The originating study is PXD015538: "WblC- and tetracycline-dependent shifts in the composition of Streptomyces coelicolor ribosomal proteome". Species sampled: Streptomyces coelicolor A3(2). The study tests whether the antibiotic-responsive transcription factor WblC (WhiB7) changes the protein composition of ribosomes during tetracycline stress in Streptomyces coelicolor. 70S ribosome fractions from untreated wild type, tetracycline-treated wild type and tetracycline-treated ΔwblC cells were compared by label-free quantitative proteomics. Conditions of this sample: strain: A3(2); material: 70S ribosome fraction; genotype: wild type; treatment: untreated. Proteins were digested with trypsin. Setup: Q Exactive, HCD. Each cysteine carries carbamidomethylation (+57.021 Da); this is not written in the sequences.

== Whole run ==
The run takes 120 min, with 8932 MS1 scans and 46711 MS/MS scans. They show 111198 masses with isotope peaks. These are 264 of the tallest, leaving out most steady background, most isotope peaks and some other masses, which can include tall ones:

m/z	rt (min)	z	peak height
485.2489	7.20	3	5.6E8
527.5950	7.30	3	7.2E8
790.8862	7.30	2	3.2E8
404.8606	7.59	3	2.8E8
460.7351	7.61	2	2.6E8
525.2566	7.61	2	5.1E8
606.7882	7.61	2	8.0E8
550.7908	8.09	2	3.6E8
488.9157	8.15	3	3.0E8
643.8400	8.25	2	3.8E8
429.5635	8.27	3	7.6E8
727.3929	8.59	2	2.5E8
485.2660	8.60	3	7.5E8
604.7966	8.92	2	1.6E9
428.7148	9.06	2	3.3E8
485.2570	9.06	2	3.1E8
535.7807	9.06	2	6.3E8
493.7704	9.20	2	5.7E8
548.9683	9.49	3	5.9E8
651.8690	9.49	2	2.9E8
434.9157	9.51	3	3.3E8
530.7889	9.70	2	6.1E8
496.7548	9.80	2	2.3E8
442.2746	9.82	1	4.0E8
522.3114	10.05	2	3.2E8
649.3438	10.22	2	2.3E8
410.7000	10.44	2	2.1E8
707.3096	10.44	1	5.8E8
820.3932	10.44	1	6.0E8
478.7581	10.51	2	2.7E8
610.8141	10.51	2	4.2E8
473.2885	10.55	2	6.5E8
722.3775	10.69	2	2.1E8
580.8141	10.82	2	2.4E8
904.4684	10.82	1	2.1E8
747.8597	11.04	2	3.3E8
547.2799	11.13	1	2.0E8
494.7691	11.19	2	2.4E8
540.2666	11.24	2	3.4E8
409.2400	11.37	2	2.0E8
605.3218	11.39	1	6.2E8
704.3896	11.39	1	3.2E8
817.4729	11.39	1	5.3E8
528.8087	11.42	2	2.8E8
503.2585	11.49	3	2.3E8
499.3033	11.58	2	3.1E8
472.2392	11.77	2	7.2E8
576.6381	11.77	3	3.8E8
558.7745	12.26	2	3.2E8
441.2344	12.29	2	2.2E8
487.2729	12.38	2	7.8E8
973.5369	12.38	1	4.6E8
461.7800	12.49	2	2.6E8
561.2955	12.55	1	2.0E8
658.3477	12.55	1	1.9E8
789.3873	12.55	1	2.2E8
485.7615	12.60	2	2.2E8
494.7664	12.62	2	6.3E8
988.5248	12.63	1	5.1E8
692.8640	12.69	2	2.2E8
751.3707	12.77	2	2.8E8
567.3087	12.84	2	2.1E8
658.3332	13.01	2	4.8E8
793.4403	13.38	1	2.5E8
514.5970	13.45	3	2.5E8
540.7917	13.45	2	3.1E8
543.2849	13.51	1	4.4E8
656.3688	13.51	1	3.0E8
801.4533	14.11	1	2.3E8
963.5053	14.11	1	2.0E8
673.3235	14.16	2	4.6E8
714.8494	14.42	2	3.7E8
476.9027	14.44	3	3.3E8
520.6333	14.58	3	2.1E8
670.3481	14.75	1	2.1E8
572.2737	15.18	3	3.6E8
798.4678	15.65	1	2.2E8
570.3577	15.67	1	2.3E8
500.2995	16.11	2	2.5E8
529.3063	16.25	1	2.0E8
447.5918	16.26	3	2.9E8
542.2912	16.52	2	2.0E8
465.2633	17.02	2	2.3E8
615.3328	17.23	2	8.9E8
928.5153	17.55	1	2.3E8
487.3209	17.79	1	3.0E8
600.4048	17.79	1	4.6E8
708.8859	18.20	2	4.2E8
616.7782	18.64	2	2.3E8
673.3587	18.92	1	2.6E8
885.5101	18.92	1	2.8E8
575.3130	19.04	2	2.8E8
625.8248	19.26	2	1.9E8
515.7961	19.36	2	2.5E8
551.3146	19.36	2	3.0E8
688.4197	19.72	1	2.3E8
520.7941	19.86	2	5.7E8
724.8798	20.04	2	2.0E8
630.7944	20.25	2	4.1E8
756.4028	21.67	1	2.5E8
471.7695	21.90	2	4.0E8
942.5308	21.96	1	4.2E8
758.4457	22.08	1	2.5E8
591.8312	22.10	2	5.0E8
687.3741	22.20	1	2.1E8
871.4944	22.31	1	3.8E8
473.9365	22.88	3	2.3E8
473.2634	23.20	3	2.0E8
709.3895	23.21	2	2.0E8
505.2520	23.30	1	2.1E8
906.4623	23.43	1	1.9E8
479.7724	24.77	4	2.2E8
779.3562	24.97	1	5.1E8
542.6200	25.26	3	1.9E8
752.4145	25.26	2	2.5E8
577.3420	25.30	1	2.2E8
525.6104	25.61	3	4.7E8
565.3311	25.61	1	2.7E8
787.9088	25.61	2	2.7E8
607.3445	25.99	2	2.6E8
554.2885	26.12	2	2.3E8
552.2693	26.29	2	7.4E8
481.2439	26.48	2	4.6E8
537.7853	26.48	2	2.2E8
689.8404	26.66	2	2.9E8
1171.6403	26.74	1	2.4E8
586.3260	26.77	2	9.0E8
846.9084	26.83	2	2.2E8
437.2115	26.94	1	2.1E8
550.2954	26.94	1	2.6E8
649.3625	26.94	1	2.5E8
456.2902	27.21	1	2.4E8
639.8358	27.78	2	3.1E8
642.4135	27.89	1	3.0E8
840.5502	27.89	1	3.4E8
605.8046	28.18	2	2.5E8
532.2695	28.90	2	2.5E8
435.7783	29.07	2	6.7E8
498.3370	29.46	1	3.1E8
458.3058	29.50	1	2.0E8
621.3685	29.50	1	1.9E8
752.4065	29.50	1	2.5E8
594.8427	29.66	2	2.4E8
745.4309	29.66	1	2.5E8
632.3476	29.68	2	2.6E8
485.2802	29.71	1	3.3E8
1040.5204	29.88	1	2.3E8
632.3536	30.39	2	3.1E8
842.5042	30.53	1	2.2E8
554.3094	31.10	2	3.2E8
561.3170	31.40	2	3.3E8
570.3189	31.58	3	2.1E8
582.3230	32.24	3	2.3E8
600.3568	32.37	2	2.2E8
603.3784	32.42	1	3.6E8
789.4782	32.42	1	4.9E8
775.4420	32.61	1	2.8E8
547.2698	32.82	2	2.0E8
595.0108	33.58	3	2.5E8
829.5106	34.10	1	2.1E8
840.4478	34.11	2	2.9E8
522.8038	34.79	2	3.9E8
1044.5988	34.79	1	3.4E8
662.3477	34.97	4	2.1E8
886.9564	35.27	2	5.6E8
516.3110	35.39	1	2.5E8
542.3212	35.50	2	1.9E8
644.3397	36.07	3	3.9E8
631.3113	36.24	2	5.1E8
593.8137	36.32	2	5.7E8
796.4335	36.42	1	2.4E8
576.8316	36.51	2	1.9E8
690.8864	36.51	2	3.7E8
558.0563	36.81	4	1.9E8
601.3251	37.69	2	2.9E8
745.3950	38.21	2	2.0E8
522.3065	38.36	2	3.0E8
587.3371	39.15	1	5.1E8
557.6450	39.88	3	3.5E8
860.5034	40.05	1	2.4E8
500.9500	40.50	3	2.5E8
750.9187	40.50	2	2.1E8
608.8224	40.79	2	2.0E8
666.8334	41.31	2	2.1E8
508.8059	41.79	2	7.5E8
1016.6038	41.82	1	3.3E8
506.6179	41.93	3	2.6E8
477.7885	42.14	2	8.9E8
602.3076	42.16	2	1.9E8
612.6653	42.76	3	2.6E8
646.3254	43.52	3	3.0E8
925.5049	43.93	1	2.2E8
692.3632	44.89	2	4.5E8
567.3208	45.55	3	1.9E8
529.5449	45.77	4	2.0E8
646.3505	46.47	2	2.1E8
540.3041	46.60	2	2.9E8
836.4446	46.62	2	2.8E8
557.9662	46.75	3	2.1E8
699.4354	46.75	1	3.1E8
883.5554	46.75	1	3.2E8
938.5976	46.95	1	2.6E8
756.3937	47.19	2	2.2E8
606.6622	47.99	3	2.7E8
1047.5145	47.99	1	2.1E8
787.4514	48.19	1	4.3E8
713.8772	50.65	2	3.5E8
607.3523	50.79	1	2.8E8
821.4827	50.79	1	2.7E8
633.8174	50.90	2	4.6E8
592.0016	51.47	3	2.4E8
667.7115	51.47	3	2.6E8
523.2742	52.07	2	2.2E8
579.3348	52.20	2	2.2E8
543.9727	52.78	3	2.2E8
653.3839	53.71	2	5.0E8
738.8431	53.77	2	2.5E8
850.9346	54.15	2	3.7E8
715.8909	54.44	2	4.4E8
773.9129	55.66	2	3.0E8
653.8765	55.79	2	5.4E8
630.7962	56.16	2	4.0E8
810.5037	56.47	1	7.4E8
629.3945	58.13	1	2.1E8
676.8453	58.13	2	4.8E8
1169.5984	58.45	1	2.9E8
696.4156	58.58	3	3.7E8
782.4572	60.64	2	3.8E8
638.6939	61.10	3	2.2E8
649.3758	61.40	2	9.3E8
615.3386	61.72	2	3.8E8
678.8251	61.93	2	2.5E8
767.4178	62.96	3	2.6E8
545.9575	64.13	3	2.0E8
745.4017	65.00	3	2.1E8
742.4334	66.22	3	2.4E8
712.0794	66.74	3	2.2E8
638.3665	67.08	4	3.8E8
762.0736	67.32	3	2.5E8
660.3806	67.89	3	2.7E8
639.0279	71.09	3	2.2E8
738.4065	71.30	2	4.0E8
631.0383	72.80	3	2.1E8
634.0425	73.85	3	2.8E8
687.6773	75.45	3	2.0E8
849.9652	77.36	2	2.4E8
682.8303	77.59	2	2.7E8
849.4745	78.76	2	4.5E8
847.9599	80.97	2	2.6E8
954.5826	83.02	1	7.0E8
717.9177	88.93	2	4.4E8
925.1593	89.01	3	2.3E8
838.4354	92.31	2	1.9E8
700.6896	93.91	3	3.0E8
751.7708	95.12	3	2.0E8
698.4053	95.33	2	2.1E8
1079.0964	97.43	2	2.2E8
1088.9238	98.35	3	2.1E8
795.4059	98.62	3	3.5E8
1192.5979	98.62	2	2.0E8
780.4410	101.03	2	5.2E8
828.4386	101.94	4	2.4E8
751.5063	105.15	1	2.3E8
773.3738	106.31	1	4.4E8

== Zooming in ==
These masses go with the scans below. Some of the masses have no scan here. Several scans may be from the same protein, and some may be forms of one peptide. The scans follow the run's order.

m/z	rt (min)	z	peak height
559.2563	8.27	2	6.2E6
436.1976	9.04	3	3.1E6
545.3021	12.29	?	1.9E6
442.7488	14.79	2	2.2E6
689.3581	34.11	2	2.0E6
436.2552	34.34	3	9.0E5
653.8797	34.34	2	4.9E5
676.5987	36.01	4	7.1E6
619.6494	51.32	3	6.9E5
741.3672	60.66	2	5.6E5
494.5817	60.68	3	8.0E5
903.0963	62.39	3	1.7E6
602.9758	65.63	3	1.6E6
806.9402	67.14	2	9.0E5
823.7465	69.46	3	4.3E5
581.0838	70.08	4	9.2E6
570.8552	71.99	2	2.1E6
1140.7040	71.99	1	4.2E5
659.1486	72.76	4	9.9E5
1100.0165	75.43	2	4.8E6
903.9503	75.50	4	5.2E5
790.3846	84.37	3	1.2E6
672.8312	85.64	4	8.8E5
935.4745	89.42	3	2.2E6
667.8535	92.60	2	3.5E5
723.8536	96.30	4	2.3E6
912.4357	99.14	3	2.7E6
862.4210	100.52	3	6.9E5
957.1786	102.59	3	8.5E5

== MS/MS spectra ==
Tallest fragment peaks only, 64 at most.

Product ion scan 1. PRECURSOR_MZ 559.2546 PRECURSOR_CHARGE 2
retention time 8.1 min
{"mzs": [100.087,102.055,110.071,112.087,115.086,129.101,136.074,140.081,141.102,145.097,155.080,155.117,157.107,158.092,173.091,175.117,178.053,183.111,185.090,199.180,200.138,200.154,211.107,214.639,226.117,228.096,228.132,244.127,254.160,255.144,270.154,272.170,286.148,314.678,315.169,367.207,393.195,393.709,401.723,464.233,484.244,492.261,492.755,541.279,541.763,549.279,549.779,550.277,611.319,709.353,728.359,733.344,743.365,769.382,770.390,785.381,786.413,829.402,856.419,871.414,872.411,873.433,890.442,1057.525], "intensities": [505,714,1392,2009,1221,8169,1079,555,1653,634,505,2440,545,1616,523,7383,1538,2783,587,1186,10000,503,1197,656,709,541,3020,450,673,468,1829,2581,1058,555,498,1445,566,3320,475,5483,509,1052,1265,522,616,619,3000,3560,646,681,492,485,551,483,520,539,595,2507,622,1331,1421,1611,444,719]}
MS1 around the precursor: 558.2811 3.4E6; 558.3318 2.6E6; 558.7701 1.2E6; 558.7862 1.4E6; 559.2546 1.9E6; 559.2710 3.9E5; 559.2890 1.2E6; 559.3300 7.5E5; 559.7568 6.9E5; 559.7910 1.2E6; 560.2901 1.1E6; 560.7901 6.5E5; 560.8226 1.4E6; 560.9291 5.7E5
Explained peaks: -
Best hit: no reliable match

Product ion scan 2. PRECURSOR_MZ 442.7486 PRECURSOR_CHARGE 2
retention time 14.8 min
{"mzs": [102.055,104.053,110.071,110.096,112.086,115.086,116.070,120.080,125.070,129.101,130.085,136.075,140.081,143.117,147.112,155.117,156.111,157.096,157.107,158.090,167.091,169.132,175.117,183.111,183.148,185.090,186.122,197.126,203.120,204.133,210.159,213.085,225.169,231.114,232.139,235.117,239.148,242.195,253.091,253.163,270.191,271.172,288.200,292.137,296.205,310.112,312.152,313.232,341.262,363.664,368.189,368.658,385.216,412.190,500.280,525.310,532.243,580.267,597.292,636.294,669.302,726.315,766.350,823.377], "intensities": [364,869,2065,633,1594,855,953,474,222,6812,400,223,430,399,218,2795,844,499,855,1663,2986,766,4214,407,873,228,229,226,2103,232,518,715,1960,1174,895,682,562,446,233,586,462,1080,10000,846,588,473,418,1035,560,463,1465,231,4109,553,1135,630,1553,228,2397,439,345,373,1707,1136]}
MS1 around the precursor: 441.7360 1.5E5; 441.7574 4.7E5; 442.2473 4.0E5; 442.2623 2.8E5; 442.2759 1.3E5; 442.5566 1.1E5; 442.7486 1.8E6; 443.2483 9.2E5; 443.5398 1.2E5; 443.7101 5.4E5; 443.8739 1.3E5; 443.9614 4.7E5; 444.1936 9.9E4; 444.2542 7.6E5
Explained peaks:
- 175.117: y1
- 288.200: y2
- 500.280: y4
- 270.191: b2
- 385.216: b3
- 597.292: b5
- 157.107: y1-H2O
- 158.090: y1-NH3
- 271.172: y2-NH3
- 253.163: b2-NH3
- 368.189: b3-NH3
- 580.267: b5-NH3
- 242.195: a2
- 112.086: imm R-NH3
Best hit: RIDPDLR, probability 30%
From: Glycosyltransferase (SCO2590, Q8CJZ1), if the peptide is right

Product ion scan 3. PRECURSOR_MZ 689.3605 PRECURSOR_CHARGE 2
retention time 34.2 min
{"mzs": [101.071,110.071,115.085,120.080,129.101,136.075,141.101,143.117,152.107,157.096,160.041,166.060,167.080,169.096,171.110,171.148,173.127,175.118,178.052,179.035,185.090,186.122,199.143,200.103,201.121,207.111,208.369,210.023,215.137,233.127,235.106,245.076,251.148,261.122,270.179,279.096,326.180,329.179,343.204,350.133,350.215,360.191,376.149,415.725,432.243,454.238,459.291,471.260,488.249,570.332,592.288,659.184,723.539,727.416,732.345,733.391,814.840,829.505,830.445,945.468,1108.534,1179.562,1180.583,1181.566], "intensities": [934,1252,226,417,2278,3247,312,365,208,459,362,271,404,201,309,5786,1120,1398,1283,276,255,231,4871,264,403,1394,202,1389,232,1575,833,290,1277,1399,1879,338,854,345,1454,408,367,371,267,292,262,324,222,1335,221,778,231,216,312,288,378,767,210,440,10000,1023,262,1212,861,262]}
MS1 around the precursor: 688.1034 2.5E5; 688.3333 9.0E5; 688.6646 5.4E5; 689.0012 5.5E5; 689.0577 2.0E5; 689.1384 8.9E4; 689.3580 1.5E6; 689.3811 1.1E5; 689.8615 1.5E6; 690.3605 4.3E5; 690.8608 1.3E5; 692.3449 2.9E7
Explained peaks:
- 175.118: y1
- 343.204: y3
- 471.260: y4
- 570.332: y5
- 733.391: y6
- 830.445: y7
- 415.725: y7++
- 945.468: y8
- 1108.534: y9
- 1179.562: y10
- 199.143: b2
- 270.179: b3
- 326.180: y3-NH3
- 454.238: y4-NH3
- 171.148: a2
- 141.101: internal PA-CO
- 143.117: internal VA-CO
- 169.096: internal PA
- 171.110: internal VA
- 207.111: internal AY-CO
- 233.127: internal PY-CO
- 235.106: internal AY
- 261.122: internal PY
- 279.096: internal YD
- 350.133: internal AYD
- 360.191: internal PYV
- 376.149: internal YDP
- 488.249: internal PYVQ
- 101.071: imm Q
- 136.075: imm Y
Best hit: VVAYDPYVQPAR, probability 99%
From: D-3-phosphoglycerate dehydrogenase (serA, Q9Z564)

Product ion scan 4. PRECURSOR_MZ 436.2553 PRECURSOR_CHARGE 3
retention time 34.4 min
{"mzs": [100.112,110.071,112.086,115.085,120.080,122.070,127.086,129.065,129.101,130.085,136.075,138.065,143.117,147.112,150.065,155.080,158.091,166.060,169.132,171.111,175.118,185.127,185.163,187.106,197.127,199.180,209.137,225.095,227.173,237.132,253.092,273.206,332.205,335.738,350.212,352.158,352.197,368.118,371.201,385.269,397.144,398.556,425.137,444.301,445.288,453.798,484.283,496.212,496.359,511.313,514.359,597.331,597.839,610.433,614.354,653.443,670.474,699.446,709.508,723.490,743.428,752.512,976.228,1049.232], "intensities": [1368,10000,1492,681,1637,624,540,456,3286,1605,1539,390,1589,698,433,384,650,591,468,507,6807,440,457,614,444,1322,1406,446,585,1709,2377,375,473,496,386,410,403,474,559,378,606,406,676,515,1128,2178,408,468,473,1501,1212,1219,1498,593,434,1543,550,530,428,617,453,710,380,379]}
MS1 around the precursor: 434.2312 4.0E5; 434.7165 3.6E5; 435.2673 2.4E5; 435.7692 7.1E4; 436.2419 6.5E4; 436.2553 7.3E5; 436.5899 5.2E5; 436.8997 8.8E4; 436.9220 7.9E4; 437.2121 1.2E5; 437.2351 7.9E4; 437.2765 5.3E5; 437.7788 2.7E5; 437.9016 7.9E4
Explained peaks:
- 175.118: y1
- 444.301: y3
- 670.474: y5
- 335.738: y5++
- 385.269: y6++
- 453.798: y7++
- 511.313: y8++
- 597.331: y10++
- 171.111: b2
- 158.091: y1-NH3
- 653.443: y5-NH3
- 752.512: y6-NH3
- 445.288: y7-NH3++
- 143.117: a2
- 199.180: internal LL-CO
- 209.137: internal HV-CO
- 225.095: internal DH-CO
- 227.173: internal LL
- 237.132: internal HV
- 253.092: internal DH
- 352.158: internal DHV
- 368.118: internal DDH
- 425.137: internal GDDH
- 496.359: internal LLIR
- 110.071: imm H
- 112.086: imm R-NH3
Best hit: LGDDHVLLIRR, probability 99%
From: Glycosyltransferase (SCO2590, Q8CJZ1)

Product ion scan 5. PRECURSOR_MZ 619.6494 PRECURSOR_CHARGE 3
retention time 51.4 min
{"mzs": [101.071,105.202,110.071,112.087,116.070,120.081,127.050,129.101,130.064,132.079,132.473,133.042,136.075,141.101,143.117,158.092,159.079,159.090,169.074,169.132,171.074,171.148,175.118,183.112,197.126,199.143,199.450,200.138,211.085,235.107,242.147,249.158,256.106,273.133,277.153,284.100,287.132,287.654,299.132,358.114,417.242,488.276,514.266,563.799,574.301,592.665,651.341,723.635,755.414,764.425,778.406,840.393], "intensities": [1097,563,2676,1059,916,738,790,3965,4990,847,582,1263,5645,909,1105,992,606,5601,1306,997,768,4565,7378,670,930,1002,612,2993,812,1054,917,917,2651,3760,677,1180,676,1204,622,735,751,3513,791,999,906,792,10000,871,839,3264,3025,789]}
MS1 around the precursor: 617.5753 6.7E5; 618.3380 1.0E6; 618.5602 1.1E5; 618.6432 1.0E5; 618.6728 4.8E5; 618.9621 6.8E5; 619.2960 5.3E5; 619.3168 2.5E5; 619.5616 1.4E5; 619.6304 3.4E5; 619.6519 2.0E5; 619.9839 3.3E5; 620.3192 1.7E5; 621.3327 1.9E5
Explained peaks:
- 175.118: y1
- 574.301: y5
- 287.654: y5++
- 514.266: y10++
- 563.799: y11++
- 778.406: y15++
- 158.092: y1-NH3
- 840.393: y8-NH3
- 284.100: b2-NH3
- 273.133: a2
- 242.147: internal AVA
- 101.071: imm Q
- 112.087: imm R-NH3
- 159.090: imm W
Best hit: NWSTQLVAVAPDGGERR selected as M+1, probability 85%
From: Glycosyltransferase (SCO2590, Q8CJZ1)

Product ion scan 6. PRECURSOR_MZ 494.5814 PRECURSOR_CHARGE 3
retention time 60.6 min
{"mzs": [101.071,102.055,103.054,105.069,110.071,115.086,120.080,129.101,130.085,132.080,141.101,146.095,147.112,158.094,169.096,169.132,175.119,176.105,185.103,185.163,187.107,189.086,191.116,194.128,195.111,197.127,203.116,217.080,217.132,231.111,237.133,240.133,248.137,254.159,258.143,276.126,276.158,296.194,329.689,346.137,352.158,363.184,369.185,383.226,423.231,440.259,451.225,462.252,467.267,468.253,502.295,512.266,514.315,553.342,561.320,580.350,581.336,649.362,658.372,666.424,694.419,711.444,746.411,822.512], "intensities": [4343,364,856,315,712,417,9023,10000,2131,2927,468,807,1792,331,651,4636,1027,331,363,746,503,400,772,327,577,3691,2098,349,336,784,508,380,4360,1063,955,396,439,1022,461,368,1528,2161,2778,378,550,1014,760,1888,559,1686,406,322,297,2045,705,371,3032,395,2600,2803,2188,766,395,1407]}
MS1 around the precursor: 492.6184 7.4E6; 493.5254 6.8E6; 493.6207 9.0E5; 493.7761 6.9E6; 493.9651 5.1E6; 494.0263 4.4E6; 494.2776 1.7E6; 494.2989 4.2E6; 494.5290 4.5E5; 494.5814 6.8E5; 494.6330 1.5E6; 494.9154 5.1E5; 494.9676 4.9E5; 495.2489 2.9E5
Explained peaks:
- 175.119: y1
- 195.111: y3++
- 502.295: y4
- 649.362: y5
- 746.411: y6
- 158.094: y1-NH3
- 110.071: imm H
- 120.080: imm F
Best hit: TPDGHDIPFLVDR, probability 90%
From: Glycosyltransferase (SCO2590, Q8CJZ1)

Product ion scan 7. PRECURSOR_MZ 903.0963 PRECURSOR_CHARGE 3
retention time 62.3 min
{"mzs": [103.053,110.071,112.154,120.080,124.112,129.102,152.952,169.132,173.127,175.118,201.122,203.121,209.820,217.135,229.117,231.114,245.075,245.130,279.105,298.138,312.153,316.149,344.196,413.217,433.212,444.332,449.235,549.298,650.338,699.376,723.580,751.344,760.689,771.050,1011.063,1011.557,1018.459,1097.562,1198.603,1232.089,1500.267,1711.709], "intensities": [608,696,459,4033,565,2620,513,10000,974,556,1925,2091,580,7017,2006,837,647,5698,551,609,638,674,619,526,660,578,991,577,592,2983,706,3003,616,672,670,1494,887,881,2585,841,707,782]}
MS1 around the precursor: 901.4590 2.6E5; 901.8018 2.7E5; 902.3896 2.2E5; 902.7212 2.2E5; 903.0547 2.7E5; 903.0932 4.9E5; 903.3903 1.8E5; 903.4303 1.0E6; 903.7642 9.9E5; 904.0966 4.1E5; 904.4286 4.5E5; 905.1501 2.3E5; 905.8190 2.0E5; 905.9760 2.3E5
Explained peaks:
- 449.235: y4
- 699.376: y6
- 1097.562: y10
- 549.298: y10++
- 1198.603: y11
- 1232.089: y23++
- 245.130: b2
- 344.196: b3
- 129.102: y1-H2O
- 217.135: a2
- 173.127: internal SL-CO
- 201.122: internal SL
- 203.121: internal MV-CO
- 229.117: internal VE
- 231.114: internal MV
- 245.075: internal DE
- 298.138: internal VES-H2O
- 316.149: internal VES
- 110.071: imm H
- 120.080: imm F
Best hit: LMVESLDESGSDFVTGNVQHINSTK, probability 90%
From: Glycosyltransferase (SCO2590, Q8CJZ1)

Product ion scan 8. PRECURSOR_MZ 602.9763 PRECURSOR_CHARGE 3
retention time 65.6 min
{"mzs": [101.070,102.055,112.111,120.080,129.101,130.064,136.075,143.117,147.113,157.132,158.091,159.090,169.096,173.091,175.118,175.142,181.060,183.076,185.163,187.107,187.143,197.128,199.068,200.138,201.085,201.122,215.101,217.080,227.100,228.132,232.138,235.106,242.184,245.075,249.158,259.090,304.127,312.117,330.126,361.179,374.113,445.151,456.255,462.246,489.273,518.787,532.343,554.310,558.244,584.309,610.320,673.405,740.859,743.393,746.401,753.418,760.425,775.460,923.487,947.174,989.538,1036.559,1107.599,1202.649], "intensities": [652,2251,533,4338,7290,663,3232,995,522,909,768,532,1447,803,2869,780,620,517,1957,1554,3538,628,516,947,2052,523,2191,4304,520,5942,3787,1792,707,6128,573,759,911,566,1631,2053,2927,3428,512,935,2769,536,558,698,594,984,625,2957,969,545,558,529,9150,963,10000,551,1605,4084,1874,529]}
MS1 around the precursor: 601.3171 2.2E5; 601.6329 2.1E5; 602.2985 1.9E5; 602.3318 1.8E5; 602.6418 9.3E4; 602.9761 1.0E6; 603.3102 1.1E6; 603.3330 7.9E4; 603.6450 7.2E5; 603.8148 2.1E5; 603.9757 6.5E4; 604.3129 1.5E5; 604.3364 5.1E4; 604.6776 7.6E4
Explained peaks:
- 175.118: y1
- 232.138: y2
- 361.179: y3
- 489.273: y4
- 760.425: y7
- 923.487: y8
- 462.246: y8++
- 1036.559: y9
- 518.787: y9++
- 1107.599: y10
- 554.310: y10++
- 740.859: y13++
- 228.132: b3
- 158.091: y1-NH3
- 743.393: y7-NH3
- 610.320: y11-NH3++
- 200.138: a3
- 173.091: internal EA-CO
- 183.076: internal EA-H2O
- 187.107: internal VD-CO
- 201.085: internal EA
- 215.101: internal VD
- 217.080: internal DE-CO
- 242.184: internal LK
- 245.075: internal DE
- 259.090: internal EE
- 312.117: internal EEA-H2O
- 330.126: internal EEA
- 374.113: internal DEE
- 445.151: internal DEEA
- 102.055: imm E
- 136.075: imm Y
Best hit: GGIVDEEALYSALKEGR, probability 99%
From: D-3-phosphoglycerate dehydrogenase (serA, Q9Z564)

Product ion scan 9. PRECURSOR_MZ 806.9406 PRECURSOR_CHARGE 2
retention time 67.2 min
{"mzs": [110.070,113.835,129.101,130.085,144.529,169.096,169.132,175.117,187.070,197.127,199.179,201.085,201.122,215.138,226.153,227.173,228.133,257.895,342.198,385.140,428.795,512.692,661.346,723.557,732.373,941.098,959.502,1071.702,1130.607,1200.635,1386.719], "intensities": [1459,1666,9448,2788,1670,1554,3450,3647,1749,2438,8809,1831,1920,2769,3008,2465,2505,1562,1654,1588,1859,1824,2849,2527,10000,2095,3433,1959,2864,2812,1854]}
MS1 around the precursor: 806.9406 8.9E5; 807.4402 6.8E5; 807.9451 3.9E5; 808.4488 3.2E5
Explained peaks:
- 175.117: y1
- 661.346: y6
- 732.373: y7
- 959.502: y9
- 1200.635: y12
- 1386.719: y14
- 227.173: b2
- 199.179: a2
Best hit: IIGEAGLNIAGMQVAR, probability 90%
From: D-3-phosphoglycerate dehydrogenase (serA, Q9Z564)

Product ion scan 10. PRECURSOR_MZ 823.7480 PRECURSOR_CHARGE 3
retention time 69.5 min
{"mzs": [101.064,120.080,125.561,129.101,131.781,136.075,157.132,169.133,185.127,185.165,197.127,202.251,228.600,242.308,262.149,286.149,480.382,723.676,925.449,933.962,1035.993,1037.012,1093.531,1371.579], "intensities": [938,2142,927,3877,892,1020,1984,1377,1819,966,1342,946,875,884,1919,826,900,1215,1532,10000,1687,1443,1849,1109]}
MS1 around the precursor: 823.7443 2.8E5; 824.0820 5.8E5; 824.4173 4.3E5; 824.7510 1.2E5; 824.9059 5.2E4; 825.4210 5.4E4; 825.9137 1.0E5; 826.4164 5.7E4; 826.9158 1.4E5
Explained peaks:
- 262.149: y2
- 933.962: y16++
- 1093.531: y19++
- 185.127: b2
- 925.449: y16-NH3++
- 157.132: a2
- 169.133: internal PV-CO
- 197.127: internal PV
- 286.149: internal RE
- 120.080: imm F
- 136.075: imm Y
Best hit: LAVDGFPVLGAAKDREYEFESR, probability 60%
From: Glycosyltransferase (SCO2590, Q8CJZ1), if the peptide is right

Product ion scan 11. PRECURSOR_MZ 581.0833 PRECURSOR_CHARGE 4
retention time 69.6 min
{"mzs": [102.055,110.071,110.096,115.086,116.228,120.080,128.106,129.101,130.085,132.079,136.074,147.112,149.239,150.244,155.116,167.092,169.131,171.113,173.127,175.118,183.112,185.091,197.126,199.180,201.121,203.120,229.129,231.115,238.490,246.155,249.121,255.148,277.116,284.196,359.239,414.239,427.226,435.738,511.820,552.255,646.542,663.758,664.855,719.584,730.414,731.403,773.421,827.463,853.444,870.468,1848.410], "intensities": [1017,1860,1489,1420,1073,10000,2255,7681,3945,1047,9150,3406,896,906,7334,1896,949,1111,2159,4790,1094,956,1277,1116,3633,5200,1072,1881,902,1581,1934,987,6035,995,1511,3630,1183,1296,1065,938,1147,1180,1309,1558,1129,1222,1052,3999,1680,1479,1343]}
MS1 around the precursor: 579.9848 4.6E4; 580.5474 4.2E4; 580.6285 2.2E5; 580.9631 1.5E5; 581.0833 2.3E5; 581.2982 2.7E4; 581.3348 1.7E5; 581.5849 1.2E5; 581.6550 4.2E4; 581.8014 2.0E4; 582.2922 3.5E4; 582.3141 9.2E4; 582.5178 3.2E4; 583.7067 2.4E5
Explained peaks: -
Best hit: unknown

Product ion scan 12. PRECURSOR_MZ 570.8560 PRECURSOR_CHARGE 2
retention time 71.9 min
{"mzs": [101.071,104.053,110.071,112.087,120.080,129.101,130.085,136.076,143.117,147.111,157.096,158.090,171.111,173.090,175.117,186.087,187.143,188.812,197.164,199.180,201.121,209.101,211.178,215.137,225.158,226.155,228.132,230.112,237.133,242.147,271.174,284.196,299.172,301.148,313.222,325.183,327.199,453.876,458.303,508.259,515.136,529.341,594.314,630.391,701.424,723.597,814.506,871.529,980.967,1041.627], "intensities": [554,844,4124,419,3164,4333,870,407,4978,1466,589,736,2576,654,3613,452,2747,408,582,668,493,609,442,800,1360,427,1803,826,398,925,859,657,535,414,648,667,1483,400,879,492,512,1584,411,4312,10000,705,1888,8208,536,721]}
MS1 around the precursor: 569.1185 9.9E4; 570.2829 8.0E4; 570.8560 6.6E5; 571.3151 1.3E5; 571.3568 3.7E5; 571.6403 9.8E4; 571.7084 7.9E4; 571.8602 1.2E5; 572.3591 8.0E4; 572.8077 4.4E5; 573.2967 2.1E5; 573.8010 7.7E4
Explained peaks:
- 175.117: y1
- 458.303: y4
- 529.341: y5
- 630.391: y6
- 701.424: y7
- 814.506: y8
- 871.529: y9
- 1041.627: y11
- 157.096: b2
- 327.199: b4
- 158.090: y1-NH3
- 271.174: y2-NH3
- 129.101: a2
- 143.117: internal GI-CO
- 171.111: internal GI
- 173.090: internal AT
- 228.132: internal GIG
- 230.112: internal TAG
- 242.147: internal GIA
- 284.196: internal IGI
- 301.148: internal ATAG
- 112.087: imm R-NH3
Best hit: VGIGIATAGLLR, probability 99%
From: Glycosyltransferase (SCO2590, Q8CJZ1)

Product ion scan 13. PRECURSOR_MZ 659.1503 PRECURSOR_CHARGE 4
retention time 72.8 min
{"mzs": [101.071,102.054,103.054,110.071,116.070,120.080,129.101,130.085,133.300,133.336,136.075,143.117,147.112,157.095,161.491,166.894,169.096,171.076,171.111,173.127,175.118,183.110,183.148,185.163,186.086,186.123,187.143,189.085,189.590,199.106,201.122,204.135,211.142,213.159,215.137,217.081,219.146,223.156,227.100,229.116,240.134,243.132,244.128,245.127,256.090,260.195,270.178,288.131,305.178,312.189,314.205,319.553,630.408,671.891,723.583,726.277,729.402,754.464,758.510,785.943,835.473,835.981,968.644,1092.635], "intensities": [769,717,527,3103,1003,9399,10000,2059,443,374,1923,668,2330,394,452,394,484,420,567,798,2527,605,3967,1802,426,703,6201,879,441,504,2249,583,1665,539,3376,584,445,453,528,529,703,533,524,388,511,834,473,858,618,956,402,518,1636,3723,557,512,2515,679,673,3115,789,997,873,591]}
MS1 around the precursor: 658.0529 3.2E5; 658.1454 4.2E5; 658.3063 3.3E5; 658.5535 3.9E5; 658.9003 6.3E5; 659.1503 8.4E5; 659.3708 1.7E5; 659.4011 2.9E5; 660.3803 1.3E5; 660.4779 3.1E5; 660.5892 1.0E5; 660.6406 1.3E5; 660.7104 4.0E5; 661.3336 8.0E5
Explained peaks:
- 147.112: y1
- 260.195: y2
- 630.408: y6
- 758.510: y7
- 968.644: y9
- 754.464: y14++
- 215.137: b2
- 129.101: y1-H2O
- 130.085: y1-NH3
- 187.143: a2
- 312.189: internal PIT
- 314.205: internal ITV
- 102.054: imm E
Best hit: TLIKDLSPEKPITVEPIKGLTVLK selected as M+1, probability 90%
From: Succinate dehydrogenase iron-sulfur subunit (dhsB, Q9KZ91)

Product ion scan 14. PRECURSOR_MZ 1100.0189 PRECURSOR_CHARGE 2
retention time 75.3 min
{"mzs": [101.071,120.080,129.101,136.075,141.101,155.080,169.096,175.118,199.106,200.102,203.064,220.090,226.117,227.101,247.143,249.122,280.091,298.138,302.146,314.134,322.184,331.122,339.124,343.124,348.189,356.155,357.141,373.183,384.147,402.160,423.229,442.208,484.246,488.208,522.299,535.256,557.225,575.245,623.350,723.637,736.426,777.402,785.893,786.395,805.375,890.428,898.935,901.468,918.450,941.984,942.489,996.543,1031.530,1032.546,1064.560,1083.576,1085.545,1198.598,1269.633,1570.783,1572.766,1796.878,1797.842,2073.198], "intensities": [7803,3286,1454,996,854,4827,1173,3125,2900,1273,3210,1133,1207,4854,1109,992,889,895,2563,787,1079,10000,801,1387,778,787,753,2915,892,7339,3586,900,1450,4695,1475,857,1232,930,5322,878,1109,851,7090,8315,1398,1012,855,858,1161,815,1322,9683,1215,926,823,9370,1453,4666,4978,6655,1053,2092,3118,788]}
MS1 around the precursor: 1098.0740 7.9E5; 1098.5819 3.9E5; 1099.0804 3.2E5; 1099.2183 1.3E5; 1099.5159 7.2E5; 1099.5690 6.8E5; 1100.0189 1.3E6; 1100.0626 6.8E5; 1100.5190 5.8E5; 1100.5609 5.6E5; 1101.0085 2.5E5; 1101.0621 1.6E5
Explained peaks:
- 175.118: y1
- 322.184: y2
- 423.229: y3
- 522.299: y4
- 623.350: y5
- 736.426: y6
- 996.543: y8
- 1083.576: y9
- 1198.598: y10
- 1269.633: y11
- 1570.783: y14
- 785.893: y14++
- 1796.878: y16
- 898.935: y16++
- 203.064: b2
- 331.122: b3
- 402.160: b4
- 890.428: y16-NH3++
- 384.147: b4-H2O
- 141.101: internal AP-CO
- 155.080: internal PG
- 169.096: internal AP
- 199.106: internal PE-CO
- 200.102: internal QA
- 227.101: internal PE
- 249.122: internal TF
- 298.138: internal APE
- 302.146: internal PGF
- 348.189: internal VTF
- 373.183: internal PGFA
- 488.208: internal PGFAD
- 575.245: internal PGFADS
- 101.071: imm Q
- 120.080: imm F
- 136.075: imm Y
- 786.395: y14++ isotope
Best hit: SDQAPEPGFADSPYITVTFR selected as M+1, probability 99%
From: Succinate dehydrogenase iron-sulfur subunit (dhsB, Q9KZ91)

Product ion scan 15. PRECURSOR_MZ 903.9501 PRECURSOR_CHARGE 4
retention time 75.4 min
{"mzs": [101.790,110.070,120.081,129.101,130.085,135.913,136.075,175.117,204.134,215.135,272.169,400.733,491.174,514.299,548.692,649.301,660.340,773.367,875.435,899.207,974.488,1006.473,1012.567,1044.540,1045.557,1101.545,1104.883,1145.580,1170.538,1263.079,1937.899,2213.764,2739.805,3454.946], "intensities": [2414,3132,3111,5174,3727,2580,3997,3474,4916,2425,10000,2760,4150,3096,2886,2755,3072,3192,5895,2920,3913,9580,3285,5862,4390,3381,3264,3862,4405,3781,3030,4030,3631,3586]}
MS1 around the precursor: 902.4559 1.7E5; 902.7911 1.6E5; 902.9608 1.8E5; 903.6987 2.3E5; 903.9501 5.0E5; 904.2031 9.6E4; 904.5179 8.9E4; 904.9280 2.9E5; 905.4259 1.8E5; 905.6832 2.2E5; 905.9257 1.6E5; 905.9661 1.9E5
Explained peaks:
- 875.435: y8
- 974.488: y9
- 1170.538: b22++
- 129.101: y1-H2O
- 130.085: y1-NH3
- 899.207: precursor-NH3++++
- 110.070: imm H
- 136.075: imm Y
Best hit: EGLADGEMRLPASLAENADRNEIALVSGHNGYLK selected as M+2, probability 60%
From: Glycosyltransferase (SCO2590, Q8CJZ1), if the peptide is right

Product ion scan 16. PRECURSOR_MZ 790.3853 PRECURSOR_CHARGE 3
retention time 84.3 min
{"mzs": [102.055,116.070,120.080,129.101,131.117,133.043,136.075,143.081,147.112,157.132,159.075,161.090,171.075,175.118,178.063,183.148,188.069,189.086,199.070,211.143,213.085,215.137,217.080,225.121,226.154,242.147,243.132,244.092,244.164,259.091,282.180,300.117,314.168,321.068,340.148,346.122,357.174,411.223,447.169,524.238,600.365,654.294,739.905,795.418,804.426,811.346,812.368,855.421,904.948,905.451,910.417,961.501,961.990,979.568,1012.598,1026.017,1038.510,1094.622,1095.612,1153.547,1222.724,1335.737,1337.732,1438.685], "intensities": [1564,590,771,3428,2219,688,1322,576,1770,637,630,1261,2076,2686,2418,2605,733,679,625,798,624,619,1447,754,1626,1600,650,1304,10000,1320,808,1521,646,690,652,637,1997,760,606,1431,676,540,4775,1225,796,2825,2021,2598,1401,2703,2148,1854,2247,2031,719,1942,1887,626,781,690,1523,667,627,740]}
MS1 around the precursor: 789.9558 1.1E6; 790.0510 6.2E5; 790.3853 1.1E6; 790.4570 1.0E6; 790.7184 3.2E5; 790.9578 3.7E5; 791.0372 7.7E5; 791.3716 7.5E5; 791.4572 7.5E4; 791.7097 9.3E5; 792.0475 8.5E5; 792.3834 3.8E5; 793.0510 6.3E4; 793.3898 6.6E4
Explained peaks:
- 175.118: y1
- 524.238: y4
- 811.346: y7
- 910.417: y8
- 1038.510: y9
- 1153.547: y10
- 1438.685: y13
- 855.421: y16++
- 904.948: y17++
- 961.501: y18++
- 1026.017: y19++
- 189.086: b2
- 447.169: b4
- 171.075: b2-H2O
- 300.117: b3-H2O
- 161.090: a2
- 242.147: internal ALG
- 346.122: internal SEE
- 357.174: internal ALGD
- 102.055: imm E
- 136.075: imm Y
- 905.451: y17++ isotope
Best hit: TSEELVSALGDLDKVSAEYADR selected as M+1, probability 99%
From: Glycosyltransferase (SCO2590, Q8CJZ1)

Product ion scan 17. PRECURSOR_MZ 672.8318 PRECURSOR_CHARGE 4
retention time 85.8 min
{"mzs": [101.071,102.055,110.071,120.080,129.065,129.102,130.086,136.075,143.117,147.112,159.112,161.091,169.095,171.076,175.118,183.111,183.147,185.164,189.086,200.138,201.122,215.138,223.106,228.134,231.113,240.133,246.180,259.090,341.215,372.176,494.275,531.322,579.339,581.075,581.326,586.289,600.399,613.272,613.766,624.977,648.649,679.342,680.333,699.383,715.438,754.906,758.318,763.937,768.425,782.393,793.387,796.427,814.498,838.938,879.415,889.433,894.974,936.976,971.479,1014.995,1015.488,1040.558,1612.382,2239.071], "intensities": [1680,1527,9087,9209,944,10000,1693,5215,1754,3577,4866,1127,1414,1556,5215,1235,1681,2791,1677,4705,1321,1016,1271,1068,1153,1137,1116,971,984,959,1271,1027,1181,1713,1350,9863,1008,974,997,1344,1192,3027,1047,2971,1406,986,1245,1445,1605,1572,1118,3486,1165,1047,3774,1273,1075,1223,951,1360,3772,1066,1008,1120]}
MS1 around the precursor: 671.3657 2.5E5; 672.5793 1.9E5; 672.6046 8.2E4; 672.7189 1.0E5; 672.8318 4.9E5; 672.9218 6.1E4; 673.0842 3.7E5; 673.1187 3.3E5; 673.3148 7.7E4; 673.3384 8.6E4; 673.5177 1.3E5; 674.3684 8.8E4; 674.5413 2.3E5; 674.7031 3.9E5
Explained peaks:
- 175.118: y1
- 494.275: y3
- 679.342: y11++
- 879.415: y15++
- 971.479: y17++
- 1014.995: y18++
- 189.086: b2
- 171.076: b2-H2O
- 161.091: a2
- 102.055: imm E
- 136.075: imm Y
- 1015.488: y18++ isotope
Best hit: TSEELVSALGDLDKVSAEYADRYR selected as M+1, probability 90%
From: Glycosyltransferase (SCO2590, Q8CJZ1)

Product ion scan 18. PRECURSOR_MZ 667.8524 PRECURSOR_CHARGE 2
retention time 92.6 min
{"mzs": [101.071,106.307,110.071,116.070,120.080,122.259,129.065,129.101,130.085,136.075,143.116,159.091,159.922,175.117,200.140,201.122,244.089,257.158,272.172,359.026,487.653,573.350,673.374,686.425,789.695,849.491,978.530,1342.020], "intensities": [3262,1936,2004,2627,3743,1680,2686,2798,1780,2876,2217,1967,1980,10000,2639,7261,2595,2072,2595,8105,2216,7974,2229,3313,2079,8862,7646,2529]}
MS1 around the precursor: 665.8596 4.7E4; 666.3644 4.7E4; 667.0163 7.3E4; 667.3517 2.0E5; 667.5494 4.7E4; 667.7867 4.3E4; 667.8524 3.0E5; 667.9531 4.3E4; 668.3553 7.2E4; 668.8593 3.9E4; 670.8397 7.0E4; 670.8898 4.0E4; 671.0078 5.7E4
Explained peaks:
- 175.117: y1
- 573.350: y4
- 686.425: y5
- 849.491: y6
- 978.530: y7
- 129.065: b2
- 244.089: b3
- 257.158: y2-NH3
- 101.071: a2
- 136.075: imm Y
- 159.091: imm W
Best hit: GADLEYLWLVR, probability 99%
From: Glycosyltransferase (SCO2590, Q8CJZ1)

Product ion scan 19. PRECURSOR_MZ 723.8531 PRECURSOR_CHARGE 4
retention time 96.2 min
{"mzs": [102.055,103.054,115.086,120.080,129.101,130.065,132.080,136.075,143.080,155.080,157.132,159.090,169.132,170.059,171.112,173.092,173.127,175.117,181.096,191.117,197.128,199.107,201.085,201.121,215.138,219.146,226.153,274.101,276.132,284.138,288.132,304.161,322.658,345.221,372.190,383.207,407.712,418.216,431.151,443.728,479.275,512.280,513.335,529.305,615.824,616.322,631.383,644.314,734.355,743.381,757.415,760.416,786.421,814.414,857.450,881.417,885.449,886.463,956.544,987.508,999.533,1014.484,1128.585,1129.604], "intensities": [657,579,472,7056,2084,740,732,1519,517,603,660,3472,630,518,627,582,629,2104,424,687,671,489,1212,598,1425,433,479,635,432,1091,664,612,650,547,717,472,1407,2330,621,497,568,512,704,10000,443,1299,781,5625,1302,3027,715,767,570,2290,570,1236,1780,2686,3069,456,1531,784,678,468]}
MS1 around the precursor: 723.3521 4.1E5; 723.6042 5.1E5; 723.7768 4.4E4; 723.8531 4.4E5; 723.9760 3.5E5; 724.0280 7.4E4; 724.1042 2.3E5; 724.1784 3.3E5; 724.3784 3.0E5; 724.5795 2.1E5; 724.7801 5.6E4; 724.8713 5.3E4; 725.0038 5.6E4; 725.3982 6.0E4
Explained peaks:
- 175.117: y1
- 304.161: y2
- 529.305: y4
- 757.415: y6
- 886.463: y7
- 443.728: y7++
- 999.533: y8
- 418.216: b3
- 644.314: b5
- 322.658: b5++
- 743.381: b6
- 372.190: b6++
- 814.414: b7
- 407.712: b7++
- 885.449: b8
- 1014.484: b9
- 512.280: y4-NH3
- 786.421: a7
- 857.450: a8
- 115.086: internal AA-CO
- 143.080: internal AA
- 155.080: internal AT-H2O
- 171.112: internal VA
- 173.092: internal AT
- 201.085: internal AE
- 226.153: internal PK
- 276.132: internal FQ
- 288.132: internal TW
- 431.151: internal WED
- 102.055: imm E
- 120.080: imm F
- 159.090: imm W
Best hit: RFNPEVAAEATWEDFQLEIDPKER selected as M+2, probability 95%
From: Succinate dehydrogenase iron-sulfur subunit (dhsB, Q9KZ91)

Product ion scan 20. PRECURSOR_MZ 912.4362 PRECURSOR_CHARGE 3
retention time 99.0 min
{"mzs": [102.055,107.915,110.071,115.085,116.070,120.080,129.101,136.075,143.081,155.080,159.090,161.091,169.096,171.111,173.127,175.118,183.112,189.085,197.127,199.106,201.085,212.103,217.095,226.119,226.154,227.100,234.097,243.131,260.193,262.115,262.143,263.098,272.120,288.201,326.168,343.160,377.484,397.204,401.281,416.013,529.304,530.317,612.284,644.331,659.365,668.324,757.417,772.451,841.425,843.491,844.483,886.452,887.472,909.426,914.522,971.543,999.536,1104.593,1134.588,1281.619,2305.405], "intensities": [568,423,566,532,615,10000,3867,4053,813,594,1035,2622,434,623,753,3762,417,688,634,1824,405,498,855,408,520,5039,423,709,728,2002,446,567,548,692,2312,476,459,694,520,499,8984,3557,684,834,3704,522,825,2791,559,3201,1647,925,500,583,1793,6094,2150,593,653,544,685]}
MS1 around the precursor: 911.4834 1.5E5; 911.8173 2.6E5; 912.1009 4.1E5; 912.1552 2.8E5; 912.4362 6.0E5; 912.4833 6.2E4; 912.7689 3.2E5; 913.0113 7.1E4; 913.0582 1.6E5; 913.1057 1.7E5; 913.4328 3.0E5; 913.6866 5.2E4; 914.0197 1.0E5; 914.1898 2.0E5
Explained peaks:
- 175.118: y1
- 529.304: y4
- 644.331: y5
- 757.417: y6
- 886.452: y7
- 999.536: y8
- 262.115: b2
- 272.120: internal AAE
- 326.168: internal PEV
- 343.160: internal AAEA
- 397.204: internal PEVA
- 102.055: imm E
- 120.080: imm F
- 159.090: imm W
Best hit: FNPEVAAEATWEDFQLEIDPKER selected as M+1, probability 90%
From: Succinate dehydrogenase iron-sulfur subunit (dhsB, Q9KZ91)

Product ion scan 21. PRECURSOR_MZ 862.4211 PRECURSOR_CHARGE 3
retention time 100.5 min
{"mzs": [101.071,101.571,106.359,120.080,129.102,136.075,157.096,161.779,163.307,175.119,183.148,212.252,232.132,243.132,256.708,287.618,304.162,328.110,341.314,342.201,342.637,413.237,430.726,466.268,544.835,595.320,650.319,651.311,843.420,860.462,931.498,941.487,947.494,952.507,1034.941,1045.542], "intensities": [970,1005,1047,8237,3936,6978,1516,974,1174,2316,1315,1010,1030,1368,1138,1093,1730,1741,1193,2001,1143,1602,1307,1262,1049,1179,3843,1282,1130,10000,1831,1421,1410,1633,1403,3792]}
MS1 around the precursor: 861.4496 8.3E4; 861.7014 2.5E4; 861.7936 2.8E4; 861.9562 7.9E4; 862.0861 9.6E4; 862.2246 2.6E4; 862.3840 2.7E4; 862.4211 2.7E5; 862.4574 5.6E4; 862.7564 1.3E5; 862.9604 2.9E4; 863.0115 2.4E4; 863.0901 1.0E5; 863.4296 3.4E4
Explained peaks:
- 175.119: y1
- 650.319: y5
- 860.462: y7
- 931.498: y8
- 1045.542: y9
- 157.096: b2
- 304.162: b3
- 129.102: a2
- 101.071: imm Q
- 120.080: imm F
- 136.075: imm Y
Best hit: GVFEDVVDETVSYVNAPLFAQER selected as M+1, probability 90%
From: D-3-phosphoglycerate dehydrogenase (serA, Q9Z564)

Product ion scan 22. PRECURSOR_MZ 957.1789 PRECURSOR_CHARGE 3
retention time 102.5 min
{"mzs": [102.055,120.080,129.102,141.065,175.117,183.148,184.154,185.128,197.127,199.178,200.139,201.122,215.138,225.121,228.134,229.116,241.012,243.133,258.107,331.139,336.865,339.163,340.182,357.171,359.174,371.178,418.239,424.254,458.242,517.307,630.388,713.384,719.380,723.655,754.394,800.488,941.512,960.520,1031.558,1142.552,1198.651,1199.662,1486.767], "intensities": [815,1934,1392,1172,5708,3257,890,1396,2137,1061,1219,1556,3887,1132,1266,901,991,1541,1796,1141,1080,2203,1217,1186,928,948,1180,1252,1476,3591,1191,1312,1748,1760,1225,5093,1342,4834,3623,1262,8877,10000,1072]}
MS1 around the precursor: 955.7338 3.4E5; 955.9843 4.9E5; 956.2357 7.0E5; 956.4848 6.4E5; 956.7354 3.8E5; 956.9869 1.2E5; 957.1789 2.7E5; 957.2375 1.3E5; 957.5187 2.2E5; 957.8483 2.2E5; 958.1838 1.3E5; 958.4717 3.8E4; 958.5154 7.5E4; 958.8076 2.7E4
Explained peaks:
- 175.117: y1
- 418.239: y4
- 517.307: y5
- 630.388: y6
- 800.488: y8
- 960.520: y9
- 1031.558: y10
- 228.134: b3
- 359.174: b4
- 458.242: b5
- 200.139: a3
- 331.139: internal CGL
- 102.055: imm E
Best hit: AGVMVVNAPTSNIVTAAELACGLIVATAR, probability 90%
From: D-3-phosphoglycerate dehydrogenase (serA, Q9Z564)

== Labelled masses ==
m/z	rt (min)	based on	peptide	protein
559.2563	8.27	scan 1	not assigned	-
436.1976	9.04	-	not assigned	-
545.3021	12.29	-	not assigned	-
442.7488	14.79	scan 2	RIDPDLR (only a guess)	Glycosyltransferase (Q8CJZ1), if the peptide is right
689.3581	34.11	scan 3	VVAYDPYVQPAR	serA
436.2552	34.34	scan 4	LGDDHVLLIRR	Glycosyltransferase (Q8CJZ1)
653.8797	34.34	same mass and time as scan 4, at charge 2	LGDDHVLLIRR	Glycosyltransferase (Q8CJZ1)
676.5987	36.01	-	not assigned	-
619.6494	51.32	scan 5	NWSTQLVAVAPDGGERR selected as M+1	Glycosyltransferase (Q8CJZ1)
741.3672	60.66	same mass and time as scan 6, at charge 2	TPDGHDIPFLVDR	Glycosyltransferase (Q8CJZ1)
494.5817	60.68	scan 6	TPDGHDIPFLVDR	Glycosyltransferase (Q8CJZ1)
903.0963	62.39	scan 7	LMVESLDESGSDFVTGNVQHINSTK	Glycosyltransferase (Q8CJZ1)
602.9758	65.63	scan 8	GGIVDEEALYSALKEGR	serA
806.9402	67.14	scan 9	IIGEAGLNIAGMQVAR	serA
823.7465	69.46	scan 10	LAVDGFPVLGAAKDREYEFESR (uncertain)	Glycosyltransferase (Q8CJZ1), if the peptide is right
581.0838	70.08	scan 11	not assigned	-
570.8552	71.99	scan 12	VGIGIATAGLLR	Glycosyltransferase (Q8CJZ1)
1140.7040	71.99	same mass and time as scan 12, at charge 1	VGIGIATAGLLR	Glycosyltransferase (Q8CJZ1)
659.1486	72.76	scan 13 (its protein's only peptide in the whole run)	TLIKDLSPEKPITVEPIKGLTVLK selected as M+1	dhsB (rests on one peptide)
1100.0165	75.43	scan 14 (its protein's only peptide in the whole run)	SDQAPEPGFADSPYITVTFR selected as M+1	dhsB (rests on one peptide)
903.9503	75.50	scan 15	EGLADGEMRLPASLAENADRNEIALVSGHNGYLK selected as M+2 (uncertain)	Glycosyltransferase (Q8CJZ1), if the peptide is right
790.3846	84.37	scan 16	TSEELVSALGDLDKVSAEYADR selected as M+1	Glycosyltransferase (Q8CJZ1)
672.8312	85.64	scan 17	TSEELVSALGDLDKVSAEYADRYR selected as M+1	Glycosyltransferase (Q8CJZ1)
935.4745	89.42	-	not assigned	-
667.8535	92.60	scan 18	GADLEYLWLVR	Glycosyltransferase (Q8CJZ1)
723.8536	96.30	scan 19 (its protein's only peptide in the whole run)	RFNPEVAAEATWEDFQLEIDPKER selected as M+2	dhsB (rests on one peptide)
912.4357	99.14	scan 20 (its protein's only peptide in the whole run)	FNPEVAAEATWEDFQLEIDPKER selected as M+1	dhsB (rests on one peptide)
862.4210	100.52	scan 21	GVFEDVVDETVSYVNAPLFAQER selected as M+1	serA
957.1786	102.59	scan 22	AGVMVVNAPTSNIVTAAELACGLIVATAR	serA

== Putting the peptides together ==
- Scans 3, 8, 9, 21 and 22: 5 peptides of D-3-phosphoglycerate dehydrogenase (serA, Q9Z564). These scans cover residues 88-116, 168-179, 234-250, 372-394 and 474-489 of its 529 residues.
- Scans 4, 5, 6, 7, 12, 16, 17 and 18: 8 peptides of Glycosyltransferase (SCO2590, Q8CJZ1). These scans cover residues 104-128, 470-481, 619-635, 762-774, 864-874, 1050-1060 and 1145-1168 of its 1197 residues. Scans 2, 10 and 15 may belong here too.
- Scans 13, 14, 19 and 20: 4 peptides of Succinate dehydrogenase iron-sulfur subunit (dhsB, Q9KZ91). These scans cover residues 9-28, 31-54 and 98-121 of its 257 residues.